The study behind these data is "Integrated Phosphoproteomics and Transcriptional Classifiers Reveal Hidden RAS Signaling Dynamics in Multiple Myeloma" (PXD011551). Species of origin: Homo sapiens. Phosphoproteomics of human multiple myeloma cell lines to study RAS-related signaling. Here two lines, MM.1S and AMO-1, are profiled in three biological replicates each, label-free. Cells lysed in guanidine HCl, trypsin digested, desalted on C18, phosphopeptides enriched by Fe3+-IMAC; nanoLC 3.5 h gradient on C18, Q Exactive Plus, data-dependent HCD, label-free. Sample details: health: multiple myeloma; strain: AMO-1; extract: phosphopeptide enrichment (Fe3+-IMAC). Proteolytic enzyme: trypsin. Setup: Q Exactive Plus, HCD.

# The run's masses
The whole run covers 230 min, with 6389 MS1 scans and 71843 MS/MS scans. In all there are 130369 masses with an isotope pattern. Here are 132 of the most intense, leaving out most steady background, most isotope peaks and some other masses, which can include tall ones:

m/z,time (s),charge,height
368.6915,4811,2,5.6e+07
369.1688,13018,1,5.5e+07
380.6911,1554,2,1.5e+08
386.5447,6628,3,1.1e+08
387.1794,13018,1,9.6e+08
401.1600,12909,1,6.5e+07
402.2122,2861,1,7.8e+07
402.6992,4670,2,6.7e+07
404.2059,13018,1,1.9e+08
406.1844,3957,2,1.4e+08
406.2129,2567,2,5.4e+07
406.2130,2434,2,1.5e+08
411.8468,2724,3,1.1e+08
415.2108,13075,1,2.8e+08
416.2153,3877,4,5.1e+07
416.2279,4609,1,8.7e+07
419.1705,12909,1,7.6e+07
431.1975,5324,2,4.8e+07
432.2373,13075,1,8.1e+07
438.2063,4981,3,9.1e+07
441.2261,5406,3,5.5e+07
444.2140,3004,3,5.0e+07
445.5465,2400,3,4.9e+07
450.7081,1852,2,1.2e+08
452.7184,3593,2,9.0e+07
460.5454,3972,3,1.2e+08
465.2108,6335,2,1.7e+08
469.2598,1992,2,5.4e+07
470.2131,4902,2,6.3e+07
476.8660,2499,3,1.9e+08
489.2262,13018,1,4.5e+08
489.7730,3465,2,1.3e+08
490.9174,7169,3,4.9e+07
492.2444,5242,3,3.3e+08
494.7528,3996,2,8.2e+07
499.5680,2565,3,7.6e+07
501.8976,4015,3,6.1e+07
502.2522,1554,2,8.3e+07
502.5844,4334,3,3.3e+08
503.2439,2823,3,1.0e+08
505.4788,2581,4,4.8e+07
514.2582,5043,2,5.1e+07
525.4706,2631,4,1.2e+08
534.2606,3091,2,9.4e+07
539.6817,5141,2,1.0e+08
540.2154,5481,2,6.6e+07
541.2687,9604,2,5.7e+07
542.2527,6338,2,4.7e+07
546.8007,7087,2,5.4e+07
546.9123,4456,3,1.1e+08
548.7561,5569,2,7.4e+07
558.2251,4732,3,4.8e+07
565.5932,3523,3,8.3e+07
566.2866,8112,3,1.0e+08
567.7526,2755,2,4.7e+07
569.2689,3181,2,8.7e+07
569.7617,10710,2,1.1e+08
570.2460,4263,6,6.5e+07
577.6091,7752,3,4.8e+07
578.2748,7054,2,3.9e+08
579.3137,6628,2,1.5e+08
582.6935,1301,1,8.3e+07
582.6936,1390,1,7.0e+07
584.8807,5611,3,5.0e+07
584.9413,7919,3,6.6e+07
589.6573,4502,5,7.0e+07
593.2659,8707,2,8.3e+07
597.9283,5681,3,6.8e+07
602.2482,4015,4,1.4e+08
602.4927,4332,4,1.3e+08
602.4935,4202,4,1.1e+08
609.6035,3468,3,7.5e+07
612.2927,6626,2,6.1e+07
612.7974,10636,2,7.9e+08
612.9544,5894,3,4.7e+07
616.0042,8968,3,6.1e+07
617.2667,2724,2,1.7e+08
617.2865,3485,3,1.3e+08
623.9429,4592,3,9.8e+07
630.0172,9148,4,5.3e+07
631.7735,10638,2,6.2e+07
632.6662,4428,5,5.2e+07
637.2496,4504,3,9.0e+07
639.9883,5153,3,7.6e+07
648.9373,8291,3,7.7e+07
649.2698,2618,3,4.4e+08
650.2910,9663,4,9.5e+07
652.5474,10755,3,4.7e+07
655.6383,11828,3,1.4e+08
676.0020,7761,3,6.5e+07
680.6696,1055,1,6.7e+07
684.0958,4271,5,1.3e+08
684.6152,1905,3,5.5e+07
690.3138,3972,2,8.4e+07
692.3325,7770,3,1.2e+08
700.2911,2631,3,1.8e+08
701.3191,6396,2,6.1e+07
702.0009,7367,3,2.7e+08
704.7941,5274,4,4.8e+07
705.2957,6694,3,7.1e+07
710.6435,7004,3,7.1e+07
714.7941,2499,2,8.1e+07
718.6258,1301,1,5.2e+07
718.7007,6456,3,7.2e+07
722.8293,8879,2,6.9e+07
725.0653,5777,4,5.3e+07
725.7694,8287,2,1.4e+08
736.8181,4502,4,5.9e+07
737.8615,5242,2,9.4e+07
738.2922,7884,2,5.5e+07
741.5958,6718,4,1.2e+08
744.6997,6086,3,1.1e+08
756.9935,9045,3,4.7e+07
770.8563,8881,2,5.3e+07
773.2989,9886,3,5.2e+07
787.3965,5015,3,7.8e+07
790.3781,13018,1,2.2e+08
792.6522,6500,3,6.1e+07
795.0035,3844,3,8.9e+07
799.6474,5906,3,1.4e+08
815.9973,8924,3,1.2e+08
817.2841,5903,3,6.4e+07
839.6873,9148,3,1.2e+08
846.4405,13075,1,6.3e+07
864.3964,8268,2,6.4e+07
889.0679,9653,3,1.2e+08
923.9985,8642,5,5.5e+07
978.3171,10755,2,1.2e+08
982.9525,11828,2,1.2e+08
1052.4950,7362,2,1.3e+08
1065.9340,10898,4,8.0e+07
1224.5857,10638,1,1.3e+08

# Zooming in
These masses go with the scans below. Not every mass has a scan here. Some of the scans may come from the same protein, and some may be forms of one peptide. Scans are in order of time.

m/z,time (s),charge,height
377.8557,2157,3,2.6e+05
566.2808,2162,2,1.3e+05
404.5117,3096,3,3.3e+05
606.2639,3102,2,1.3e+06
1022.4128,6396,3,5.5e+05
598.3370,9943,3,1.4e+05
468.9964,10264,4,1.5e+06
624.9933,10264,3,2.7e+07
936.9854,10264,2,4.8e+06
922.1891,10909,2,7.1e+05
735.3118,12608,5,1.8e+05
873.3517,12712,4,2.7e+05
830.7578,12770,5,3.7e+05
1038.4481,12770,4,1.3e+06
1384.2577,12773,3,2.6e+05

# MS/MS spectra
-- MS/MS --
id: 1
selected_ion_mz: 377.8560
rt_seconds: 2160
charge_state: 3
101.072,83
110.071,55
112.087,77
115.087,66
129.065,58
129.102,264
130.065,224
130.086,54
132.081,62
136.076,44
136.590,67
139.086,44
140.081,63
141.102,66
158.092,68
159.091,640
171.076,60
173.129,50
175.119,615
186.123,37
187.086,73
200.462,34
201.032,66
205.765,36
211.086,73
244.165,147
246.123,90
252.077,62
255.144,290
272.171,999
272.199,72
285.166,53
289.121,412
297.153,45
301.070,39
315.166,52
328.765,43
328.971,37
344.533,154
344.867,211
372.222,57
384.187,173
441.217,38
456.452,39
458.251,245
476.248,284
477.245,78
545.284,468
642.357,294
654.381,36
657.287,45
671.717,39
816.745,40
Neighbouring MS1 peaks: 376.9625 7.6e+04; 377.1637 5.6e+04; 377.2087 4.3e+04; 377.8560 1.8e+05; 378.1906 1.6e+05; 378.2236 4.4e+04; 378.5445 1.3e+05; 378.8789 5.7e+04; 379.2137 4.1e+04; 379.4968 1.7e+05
Candidate sequences:
1. KGESGQSWPR - 0.99
Protein: Prostaglandin E synthase 3 (PTGES3, Q15185)
Labelled peaks: 175.12 [y1] | 272.17 [y2] | 136.59 [y2++] | 458.25 [y3] | 545.28 [y4] | 186.12 [b2] | 315.17 [b3] | 158.09 [y1-NH3] | 255.14 [y2-NH3] | 297.15 [b3-H2O] | 384.19 [b4-H2O] | 657.29 [b7-NH3] | 101.07 [imm Q] | 112.09 [imm R-NH3] | 159.09 [imm W]

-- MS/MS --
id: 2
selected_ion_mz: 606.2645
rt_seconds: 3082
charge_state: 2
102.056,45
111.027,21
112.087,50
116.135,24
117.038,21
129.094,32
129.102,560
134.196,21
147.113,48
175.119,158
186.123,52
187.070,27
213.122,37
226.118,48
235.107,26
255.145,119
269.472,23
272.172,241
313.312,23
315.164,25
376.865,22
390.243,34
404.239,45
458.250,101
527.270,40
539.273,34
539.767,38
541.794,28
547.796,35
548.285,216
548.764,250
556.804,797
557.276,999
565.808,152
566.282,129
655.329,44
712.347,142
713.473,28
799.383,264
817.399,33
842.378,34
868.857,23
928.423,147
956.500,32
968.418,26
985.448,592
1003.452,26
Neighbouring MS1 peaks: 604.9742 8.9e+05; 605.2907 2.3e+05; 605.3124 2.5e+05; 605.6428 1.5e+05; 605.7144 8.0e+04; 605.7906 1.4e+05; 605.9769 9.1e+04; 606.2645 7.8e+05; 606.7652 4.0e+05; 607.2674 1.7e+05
Compared with scan 1, this peptide measures about 79.97 Da heavier. Recurring here: that scan's b2, b3, y1, y2 and y3.
Candidate sequences:
1. KGESGQS(+79.97)WPR - 0.99
Protein: Prostaglandin E synthase 3 (PTGES3, Q15185)
Labelled peaks: 175.12 [y1] | 272.17 [y2] | 458.25 [y3] | 186.12 [b2] | 315.16 [b3] | 255.15 [y2-NH3] | 527.27 [y4-H3PO4] | 655.33 [y5-H3PO4] | 712.35 [y6-H3PO4] | 799.38 [y7-H3PO4] | 928.42 [y8-H3PO4] | 985.45 [y9-H3PO4] | 842.38 [b8-H3PO4] | 557.28 [precursor-H3PO4++] | 187.07 [internal GE] | 102.06 [imm E] | 112.09 [imm R-NH3]

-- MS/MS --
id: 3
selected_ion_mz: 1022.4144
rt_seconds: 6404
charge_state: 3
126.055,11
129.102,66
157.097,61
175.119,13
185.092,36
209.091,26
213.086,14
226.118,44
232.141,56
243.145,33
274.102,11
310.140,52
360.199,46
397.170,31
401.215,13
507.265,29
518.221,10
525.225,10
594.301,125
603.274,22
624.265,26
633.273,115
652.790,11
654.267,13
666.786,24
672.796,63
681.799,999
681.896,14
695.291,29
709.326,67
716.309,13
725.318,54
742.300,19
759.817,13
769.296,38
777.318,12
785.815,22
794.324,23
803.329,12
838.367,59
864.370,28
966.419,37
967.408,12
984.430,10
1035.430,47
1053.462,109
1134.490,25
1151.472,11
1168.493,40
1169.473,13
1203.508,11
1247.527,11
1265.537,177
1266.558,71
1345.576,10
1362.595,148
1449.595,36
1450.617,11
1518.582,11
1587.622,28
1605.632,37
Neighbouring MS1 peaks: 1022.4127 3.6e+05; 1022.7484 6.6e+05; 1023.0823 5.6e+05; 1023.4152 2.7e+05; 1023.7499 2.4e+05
Candidate sequences:
1. NKGTSDSSSGNVS(+79.97)EGESPPDSQEDSFQGR - 0.98
Protein: PHD finger protein 10 (PHF10, Q8WUB8)
Labelled peaks: 175.12 [y1] | 232.14 [y2] | 360.20 [y3] | 507.27 [y4] | 594.30 [y5] | 709.33 [y6] | 838.37 [y7] | 966.42 [y8] | 1053.46 [y9] | 1168.49 [y10] | 1265.54 [y11] | 633.27 [y11++] | 1362.60 [y12] | 681.80 [y12++] | 725.32 [y13++] | 243.15 [b2] | 401.22 [b4] | 603.27 [b6] | 864.37 [b9] | 1035.43 [b11] | 518.22 [b11++] | 1134.49 [b12] | 1151.47 [y10-NH3] | 1247.53 [y11-H2O] | 624.27 [y11-H2O++] | 1345.58 [y12-NH3] | 672.80 [y12-H2O++] | 716.31 [y13-H2O++] | 226.12 [b2-NH3] | 666.79 [b14-H3PO4++] | 695.29 [b15-H3PO4++] | 759.82 [b16-H3PO4++] | 803.33 [b17-H3PO4++] | 157.10 [internal SP-CO] | 185.09 [internal SP] | 213.09 [internal PD] | 274.10 [internal GES] | 310.14 [internal PPD] | 397.17 [internal SPPD]

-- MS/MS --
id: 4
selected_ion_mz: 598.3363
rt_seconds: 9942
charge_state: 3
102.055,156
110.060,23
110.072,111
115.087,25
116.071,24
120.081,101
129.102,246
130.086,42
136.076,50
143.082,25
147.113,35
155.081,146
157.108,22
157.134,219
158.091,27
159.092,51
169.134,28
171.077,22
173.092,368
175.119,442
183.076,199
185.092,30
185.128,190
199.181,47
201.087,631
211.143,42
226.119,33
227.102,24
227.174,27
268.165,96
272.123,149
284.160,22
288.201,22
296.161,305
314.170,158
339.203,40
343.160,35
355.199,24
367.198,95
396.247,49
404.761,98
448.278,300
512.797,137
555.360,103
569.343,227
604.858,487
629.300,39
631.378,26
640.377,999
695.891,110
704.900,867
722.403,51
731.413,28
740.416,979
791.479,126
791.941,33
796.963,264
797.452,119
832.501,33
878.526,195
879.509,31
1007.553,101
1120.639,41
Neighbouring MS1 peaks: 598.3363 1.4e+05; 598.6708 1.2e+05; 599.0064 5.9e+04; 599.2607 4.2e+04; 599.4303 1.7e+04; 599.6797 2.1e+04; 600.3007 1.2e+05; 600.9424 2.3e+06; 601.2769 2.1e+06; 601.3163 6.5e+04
Candidate sequences:
1. EALAEAALESPRPALVR - 0.99
Protein: Na(+)/H(+) exchange regulatory cofactor NHE-RF1 (NHERF1, O14745)
Labelled peaks: 175.12 [y1] | 555.36 [y5] | 404.76 [y7++] | 448.28 [y8++] | 512.80 [y9++] | 569.34 [y10++] | 604.86 [y11++] | 640.38 [y12++] | 704.90 [y13++] | 740.42 [y14++] | 796.96 [y15++] | 201.09 [b2] | 314.17 [b3] | 157.11 [y1-H2O] | 158.09 [y1-NH3] | 396.25 [y7-NH3++] | 878.53 [y8-NH3] | 1007.55 [y9-NH3] | 1120.64 [y10-NH3] | 631.38 [y12-H2O++] | 695.89 [y13-H2O++] | 731.41 [y14-H2O++] | 183.08 [b2-H2O] | 296.16 [b3-H2O] | 367.20 [b4-H2O] | 102.06 [a1] | 173.09 [a2] | 115.09 [internal AA-CO] | 143.08 [internal AA] | 157.13 [internal AL-CO] | 185.09 [internal SP] | 185.13 [internal AL] | 272.12 [internal AEA] | 343.16 [internal AEAA]

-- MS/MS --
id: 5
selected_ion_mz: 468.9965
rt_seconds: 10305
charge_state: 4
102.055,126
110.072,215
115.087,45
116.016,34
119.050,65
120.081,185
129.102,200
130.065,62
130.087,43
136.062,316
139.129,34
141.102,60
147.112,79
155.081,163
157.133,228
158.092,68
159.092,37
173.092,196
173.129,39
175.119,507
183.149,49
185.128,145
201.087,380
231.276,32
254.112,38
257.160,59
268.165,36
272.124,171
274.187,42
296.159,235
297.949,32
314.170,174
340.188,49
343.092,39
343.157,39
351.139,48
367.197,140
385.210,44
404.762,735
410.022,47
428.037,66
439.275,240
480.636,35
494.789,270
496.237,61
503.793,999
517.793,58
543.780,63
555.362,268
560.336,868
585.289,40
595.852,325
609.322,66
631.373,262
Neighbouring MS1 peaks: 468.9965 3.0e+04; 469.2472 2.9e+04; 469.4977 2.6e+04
Against scan 4, the neutral mass is about 79.97 Da heavier. Shared peaks include scan 4's b2, b3, y1, y5 and y7++. Shifted by that mass, divided by the ion's charge: scan 4's y10++ to 609.32.
Candidate sequences:
1. EALAEAALES(+79.97)PRPALVR - 0.99
Protein: Na(+)/H(+) exchange regulatory cofactor NHE-RF1 (NHERF1, O14745)
Labelled peaks: 175.12 [y1] | 274.19 [y2] | 555.36 [y5] | 404.76 [y7++] | 609.32 [y10++] | 201.09 [b2] | 314.17 [b3] | 385.21 [b4] | 585.29 [b6] | 158.09 [y1-NH3] | 257.16 [y2-NH3] | 439.28 [y8-H3PO4++] | 503.79 [y9-H3PO4++] | 543.78 [y9-H2O++] | 560.34 [y10-H3PO4++] | 595.85 [y11-H3PO4++] | 631.37 [y12-H3PO4++] | 296.16 [b3-H2O] | 367.20 [b4-H2O] | 496.24 [b5-H2O] | 102.06 [a1] | 173.09 [a2] | 157.13 [internal AL-CO] | 185.13 [internal AL] | 254.11 [internal AEA-H2O] | 272.12 [internal AEA]

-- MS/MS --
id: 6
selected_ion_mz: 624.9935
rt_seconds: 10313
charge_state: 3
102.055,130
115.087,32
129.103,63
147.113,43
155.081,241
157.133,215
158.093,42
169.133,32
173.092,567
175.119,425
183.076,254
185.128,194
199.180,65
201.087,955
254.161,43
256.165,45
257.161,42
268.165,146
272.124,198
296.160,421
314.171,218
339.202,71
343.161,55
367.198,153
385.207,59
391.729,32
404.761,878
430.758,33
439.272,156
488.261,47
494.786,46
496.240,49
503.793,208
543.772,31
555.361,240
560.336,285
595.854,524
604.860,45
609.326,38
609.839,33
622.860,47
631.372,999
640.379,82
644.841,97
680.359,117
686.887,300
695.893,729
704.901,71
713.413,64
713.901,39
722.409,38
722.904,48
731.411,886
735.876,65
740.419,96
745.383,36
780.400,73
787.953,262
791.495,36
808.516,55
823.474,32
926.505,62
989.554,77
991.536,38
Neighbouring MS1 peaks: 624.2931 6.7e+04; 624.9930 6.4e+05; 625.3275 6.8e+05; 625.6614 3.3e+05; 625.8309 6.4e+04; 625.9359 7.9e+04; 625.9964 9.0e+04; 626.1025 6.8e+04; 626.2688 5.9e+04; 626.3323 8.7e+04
The same neutral mass as scan 5, in a different charge state and at about the same time. Recurring here: that scan's b2, b3, b4, y1, y5, y7++ and y10++.
Candidate sequences:
1. EALAEAALES(+79.97)PRPALVR - 0.99
Protein: Na(+)/H(+) exchange regulatory cofactor NHE-RF1 (NHERF1, O14745)
Labelled peaks: 175.12 [y1] | 555.36 [y5] | 808.52 [y7] | 404.76 [y7++] | 488.26 [y8++] | 609.33 [y10++] | 644.84 [y11++] | 680.36 [y12++] | 780.40 [y14++] | 201.09 [b2] | 314.17 [b3] | 385.21 [b4] | 158.09 [y1-NH3] | 257.16 [y2-NH3] | 791.50 [y7-NH3] | 439.27 [y8-H3PO4++] | 503.79 [y9-H3PO4++] | 543.77 [y9-H2O++] | 560.34 [y10-H3PO4++] | 595.85 [y11-H3PO4++] | 631.37 [y12-H3PO4++] | 695.89 [y13-H3PO4++] | 735.88 [y13-H2O++] | 731.41 [y14-H3PO4++] | 787.95 [y15-H3PO4++] | 823.47 [y16-H3PO4++] | 183.08 [b2-H2O] | 296.16 [b3-H2O] | 367.20 [b4-H2O] | 496.24 [b5-H2O] | 102.06 [a1] | 173.09 [a2] | 157.13 [internal AL-CO] | 185.13 [internal AL] | 254.16 [internal PR] | 256.17 [internal ALA] | 272.12 [internal AEA] | 343.16 [internal AEAA]

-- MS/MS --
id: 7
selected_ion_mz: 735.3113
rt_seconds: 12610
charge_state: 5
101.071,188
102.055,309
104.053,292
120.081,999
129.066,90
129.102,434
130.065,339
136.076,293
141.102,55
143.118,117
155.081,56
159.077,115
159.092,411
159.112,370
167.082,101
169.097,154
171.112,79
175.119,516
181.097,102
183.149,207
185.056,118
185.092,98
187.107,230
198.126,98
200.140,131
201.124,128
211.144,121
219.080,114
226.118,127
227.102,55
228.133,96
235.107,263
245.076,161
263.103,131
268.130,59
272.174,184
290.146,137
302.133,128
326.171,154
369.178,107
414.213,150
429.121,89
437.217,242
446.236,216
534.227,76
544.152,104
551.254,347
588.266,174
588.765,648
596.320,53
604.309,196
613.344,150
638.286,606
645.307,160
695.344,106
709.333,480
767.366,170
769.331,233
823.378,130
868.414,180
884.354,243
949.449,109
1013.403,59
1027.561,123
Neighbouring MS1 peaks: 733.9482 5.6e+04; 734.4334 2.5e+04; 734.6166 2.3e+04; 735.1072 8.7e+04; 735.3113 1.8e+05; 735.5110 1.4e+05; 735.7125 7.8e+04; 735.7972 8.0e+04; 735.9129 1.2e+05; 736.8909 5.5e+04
Candidate sequences:
1. AKLNWLSVDFNNWKDWEDDS(+79.97)DEDMSNFDR picked at isotope +1 - 0.60
2. AKLNWLS(+79.97)VDFNNWKDWEDDSDEDMSNFDR picked at isotope +1 - 0.25
The peaks do not settle the modification site.
Protein: Prostaglandin E synthase 3 (PTGES3, Q15185)
Labelled peaks (first sequence): 175.12 [y1] | 290.15 [y2] | 437.22 [y3] | 551.25 [y4] | 638.29 [y5] | 769.33 [y6] | 884.35 [y7] | 1013.40 [y8] | 200.14 [b2] | 613.34 [b5] | 1027.56 [b9] | 534.23 [y4-NH3] | 596.32 [b5-NH3] | 302.13 [internal SVD] | 414.21 [internal LNW] | 102.06 [imm E] | 104.05 [imm M] | 120.08 [imm F] | 159.09 [imm W]

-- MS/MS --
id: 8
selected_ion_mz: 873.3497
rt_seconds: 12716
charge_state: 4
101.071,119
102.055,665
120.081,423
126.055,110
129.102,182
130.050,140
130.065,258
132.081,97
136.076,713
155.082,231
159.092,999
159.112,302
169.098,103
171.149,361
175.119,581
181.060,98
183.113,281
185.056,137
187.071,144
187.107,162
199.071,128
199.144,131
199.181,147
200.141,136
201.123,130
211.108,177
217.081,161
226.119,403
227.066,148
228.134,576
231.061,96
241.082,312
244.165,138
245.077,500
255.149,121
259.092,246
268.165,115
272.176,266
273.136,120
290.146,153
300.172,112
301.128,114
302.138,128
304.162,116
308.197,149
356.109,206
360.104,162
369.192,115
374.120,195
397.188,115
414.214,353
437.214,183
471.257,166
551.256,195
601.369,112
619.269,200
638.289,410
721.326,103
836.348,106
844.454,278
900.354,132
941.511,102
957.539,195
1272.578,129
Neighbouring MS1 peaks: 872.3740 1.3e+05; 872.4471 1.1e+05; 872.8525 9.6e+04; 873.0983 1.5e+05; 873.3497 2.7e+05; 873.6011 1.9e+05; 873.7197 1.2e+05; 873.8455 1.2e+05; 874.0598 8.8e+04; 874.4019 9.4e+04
Candidate sequences:
1. LNWLSVDFNNWKDWEDDS(+79.97)DEDM(+15.99)SNFDR picked at isotope +2 - 0.65
2. LNWLS(+79.97)VDFNNWKDWEDDSDEDM(+15.99)SNFDR picked at isotope +2 - 0.20
The peaks do not settle the modification site.
Protein: Prostaglandin E synthase 3 (PTGES3, Q15185)
Labelled peaks (first sequence): 175.12 [y1] | 290.15 [y2] | 437.21 [y3] | 551.26 [y4] | 638.29 [y5] | 900.35 [y7] | 228.13 [b2] | 414.21 [b3] | 721.33 [y6-CH4SO] | 836.35 [y7-CH4SO] | 211.11 [b2-NH3] | 397.19 [b3-NH3] | 200.14 [a2] | 360.10 [internal EDD] | 102.06 [imm E] | 120.08 [imm F] | 159.09 [imm W]

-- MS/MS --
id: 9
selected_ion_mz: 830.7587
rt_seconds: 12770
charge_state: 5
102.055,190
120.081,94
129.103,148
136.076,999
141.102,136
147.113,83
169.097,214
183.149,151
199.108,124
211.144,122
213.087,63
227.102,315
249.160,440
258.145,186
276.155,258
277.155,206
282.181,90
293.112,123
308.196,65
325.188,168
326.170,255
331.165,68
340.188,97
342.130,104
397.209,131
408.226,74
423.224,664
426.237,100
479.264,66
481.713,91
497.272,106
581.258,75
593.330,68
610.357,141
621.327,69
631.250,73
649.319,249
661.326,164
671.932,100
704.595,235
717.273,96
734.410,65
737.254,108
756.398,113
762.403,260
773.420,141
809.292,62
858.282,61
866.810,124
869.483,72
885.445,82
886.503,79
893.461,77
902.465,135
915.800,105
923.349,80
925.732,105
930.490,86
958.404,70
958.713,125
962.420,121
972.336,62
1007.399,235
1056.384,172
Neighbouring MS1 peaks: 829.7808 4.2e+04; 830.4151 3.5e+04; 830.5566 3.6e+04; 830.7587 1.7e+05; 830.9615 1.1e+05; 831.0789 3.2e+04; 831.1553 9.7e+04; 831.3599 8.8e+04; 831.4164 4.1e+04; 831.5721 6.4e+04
Candidate sequences:
1. YLPLNTALYEPPLDPELPALDS(+79.97)DGDS(+79.97)DDGEDGRGDEK picked at isotope +1 - 0.90
Protein: PHD finger protein 10 (PHF10, Q8WUB8)
Labelled peaks: 147.11 [y1] | 276.16 [y2] | 661.33 [y6] | 331.17 [y6++] | 962.42 [y9] | 481.71 [y9++] | 737.25 [y20+++] | 277.16 [b2] | 773.42 [b7] | 886.50 [b8] | 129.10 [y1-H2O] | 258.15 [y2-H2O] | 631.25 [y12-H3PO4++] | 717.27 [y14-H3PO4++] | 858.28 [y16-H3PO4++] | 915.80 [y17-H3PO4++] | 972.34 [y18-H3PO4++] | 1056.38 [y20-H3PO4++] | 756.40 [b7-NH3] | 869.48 [b8-NH3] | 249.16 [a2] | 282.18 [internal LPA] | 308.20 [internal PPL] | 325.19 [internal PLN] | 326.17 [internal PLD] | 340.19 [internal PEL] | 342.13 [internal DPE] | 397.21 [internal PALD] | 423.22 [internal PPLD] | 426.24 [internal PLNT] | 497.27 [internal PLNTA] | 610.36 [internal PLNTAL] | 649.32 [internal PPLDPE] | 102.06 [imm E] | 136.08 [imm Y]

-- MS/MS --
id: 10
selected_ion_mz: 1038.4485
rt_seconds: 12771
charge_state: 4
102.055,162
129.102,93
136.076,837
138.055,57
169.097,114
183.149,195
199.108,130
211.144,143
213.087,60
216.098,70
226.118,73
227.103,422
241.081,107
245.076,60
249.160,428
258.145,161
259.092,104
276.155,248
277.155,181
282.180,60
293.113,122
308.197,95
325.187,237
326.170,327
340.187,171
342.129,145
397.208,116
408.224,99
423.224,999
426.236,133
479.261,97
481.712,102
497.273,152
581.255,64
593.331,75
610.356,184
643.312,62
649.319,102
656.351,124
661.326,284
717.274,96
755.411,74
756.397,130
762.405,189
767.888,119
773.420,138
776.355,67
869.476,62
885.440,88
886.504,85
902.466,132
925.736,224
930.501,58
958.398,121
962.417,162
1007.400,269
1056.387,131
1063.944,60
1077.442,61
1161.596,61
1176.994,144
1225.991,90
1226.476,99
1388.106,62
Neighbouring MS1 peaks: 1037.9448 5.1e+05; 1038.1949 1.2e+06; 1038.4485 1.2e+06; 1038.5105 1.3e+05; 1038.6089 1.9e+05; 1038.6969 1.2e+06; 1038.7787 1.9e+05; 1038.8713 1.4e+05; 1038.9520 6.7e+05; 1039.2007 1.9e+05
Candidate sequences:
1. YLPLNTALYEPPLDPELPALDS(+79.97)DGDS(+79.97)DDGEDGRGDEK picked at isotope +2 - 0.90
Protein: PHD finger protein 10 (PHF10, Q8WUB8)
Labelled peaks: 276.16 [y2] | 661.33 [y6] | 776.36 [y7] | 962.42 [y9] | 481.71 [y9++] | 1077.44 [y10] | 277.16 [b2] | 773.42 [b7] | 886.50 [b8] | 129.10 [y1-H2O] | 258.15 [y2-H2O] | 643.31 [y6-H2O] | 717.27 [y14-H3PO4++] | 1056.39 [y20-H3PO4++] | 755.41 [b7-H2O] | 756.40 [b7-NH3] | 869.48 [b8-NH3] | 249.16 [a2] | 282.18 [internal LPA] | 308.20 [internal PPL] | 325.19 [internal PLN] | 326.17 [internal PLD] | 340.19 [internal PEL] | 342.13 [internal DPE] | 397.21 [internal PALD] | 423.22 [internal PPLD] | 426.24 [internal PLNT] | 497.27 [internal PLNTA] | 610.36 [internal PLNTAL] | 649.32 [internal PPLDPE] | 102.06 [imm E] | 136.08 [imm Y]

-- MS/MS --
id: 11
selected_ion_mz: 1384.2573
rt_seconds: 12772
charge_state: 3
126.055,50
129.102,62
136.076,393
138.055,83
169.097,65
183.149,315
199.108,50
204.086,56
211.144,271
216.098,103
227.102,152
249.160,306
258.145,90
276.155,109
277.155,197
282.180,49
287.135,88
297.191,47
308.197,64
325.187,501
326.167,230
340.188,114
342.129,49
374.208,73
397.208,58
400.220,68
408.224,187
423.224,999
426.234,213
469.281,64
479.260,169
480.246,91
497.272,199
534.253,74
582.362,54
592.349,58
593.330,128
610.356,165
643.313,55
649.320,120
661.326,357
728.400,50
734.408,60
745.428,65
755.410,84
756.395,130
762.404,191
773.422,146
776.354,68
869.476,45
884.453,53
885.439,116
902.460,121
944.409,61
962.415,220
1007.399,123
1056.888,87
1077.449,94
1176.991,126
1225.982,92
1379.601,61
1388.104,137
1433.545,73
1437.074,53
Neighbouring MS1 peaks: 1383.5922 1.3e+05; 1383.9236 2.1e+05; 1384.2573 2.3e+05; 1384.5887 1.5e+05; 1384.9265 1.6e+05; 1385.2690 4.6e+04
Candidate sequences:
1. YLPLNTALYEPPLDPELPALDS(+79.97)DGDS(+79.97)DDGEDGRGDEK picked at isotope +2 - 0.85
Protein: PHD finger protein 10 (PHF10, Q8WUB8)
Labelled peaks: 276.16 [y2] | 661.33 [y6] | 776.35 [y7] | 962.42 [y9] | 1077.45 [y10] | 277.16 [b2] | 374.21 [b3] | 773.42 [b7] | 129.10 [y1-H2O] | 258.15 [y2-H2O] | 643.31 [y6-H2O] | 944.41 [y9-H2O] | 1433.55 [y14-H3PO4] | 1225.98 [y23-H3PO4++] | 1437.07 [y27-H3PO4++] | 469.28 [b4-H2O] | 755.41 [b7-H2O] | 756.40 [b7-NH3] | 869.48 [b8-NH3] | 249.16 [a2] | 745.43 [a7] | 282.18 [internal LPA] | 287.14 [internal NTA] | 308.20 [internal PPL] | 325.19 [internal PLN] | 340.19 [internal PEL] | 342.13 [internal DPE] | 397.21 [internal PALD] | 400.22 [internal LNTA] | 423.22 [internal PPLD] | 426.23 [internal PLNT] | 497.27 [internal PLNTA] | 610.36 [internal PLNTAL] | 649.32 [internal PPLDPE] | 136.08 [imm Y]

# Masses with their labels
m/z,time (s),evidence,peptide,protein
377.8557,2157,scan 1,KGESGQSWPR,PTGES3
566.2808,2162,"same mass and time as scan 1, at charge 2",KGESGQSWPR,PTGES3
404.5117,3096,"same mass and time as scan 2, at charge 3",KGESGQS(+79.97)WPR,PTGES3
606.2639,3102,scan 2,KGESGQS(+79.97)WPR,PTGES3
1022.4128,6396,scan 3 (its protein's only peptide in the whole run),NKGTSDSSSGNVS(+79.97)EGESPPDSQEDSFQGR,PHF10 (rests on one peptide)
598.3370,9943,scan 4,EALAEAALESPRPALVR,NHERF1
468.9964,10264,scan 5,EALAEAALES(+79.97)PRPALVR,NHERF1
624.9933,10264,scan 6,EALAEAALES(+79.97)PRPALVR,NHERF1
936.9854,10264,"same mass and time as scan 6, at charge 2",EALAEAALES(+79.97)PRPALVR,NHERF1
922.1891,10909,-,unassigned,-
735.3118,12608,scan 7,AKLNWLSVDFNNWKDWEDDS(+79.97)DEDMSNFDR picked at isotope +1 (site uncertain),PTGES3
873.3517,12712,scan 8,LNWLSVDFNNWKDWEDDS(+79.97)DEDM(+15.99)SNFDR picked at isotope +2 (site uncertain),PTGES3
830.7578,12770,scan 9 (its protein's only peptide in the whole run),YLPLNTALYEPPLDPELPALDS(+79.97)DGDS(+79.97)DDGEDGRGDEK picked at isotope +1,PHF10 (rests on one peptide)
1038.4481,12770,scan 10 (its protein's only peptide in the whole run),YLPLNTALYEPPLDPELPALDS(+79.97)DGDS(+79.97)DDGEDGRGDEK picked at isotope +2,PHF10 (rests on one peptide)
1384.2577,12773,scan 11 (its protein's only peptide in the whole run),YLPLNTALYEPPLDPELPALDS(+79.97)DGDS(+79.97)DDGEDGRGDEK picked at isotope +2,PHF10 (rests on one peptide)

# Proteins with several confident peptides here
- Scans 1, 2, 7 and 8: 3 peptides of Prostaglandin E synthase 3 (PTGES3, Q15185). These scans cover residues 79-88 and 94-122 of its 160 residues.
- Scans 3, 9, 10 and 11: 2 peptides of PHD finger protein 10 (PHF10, Q8WUB8). These scans cover residues 276-312 and 315-343 of its 498 residues.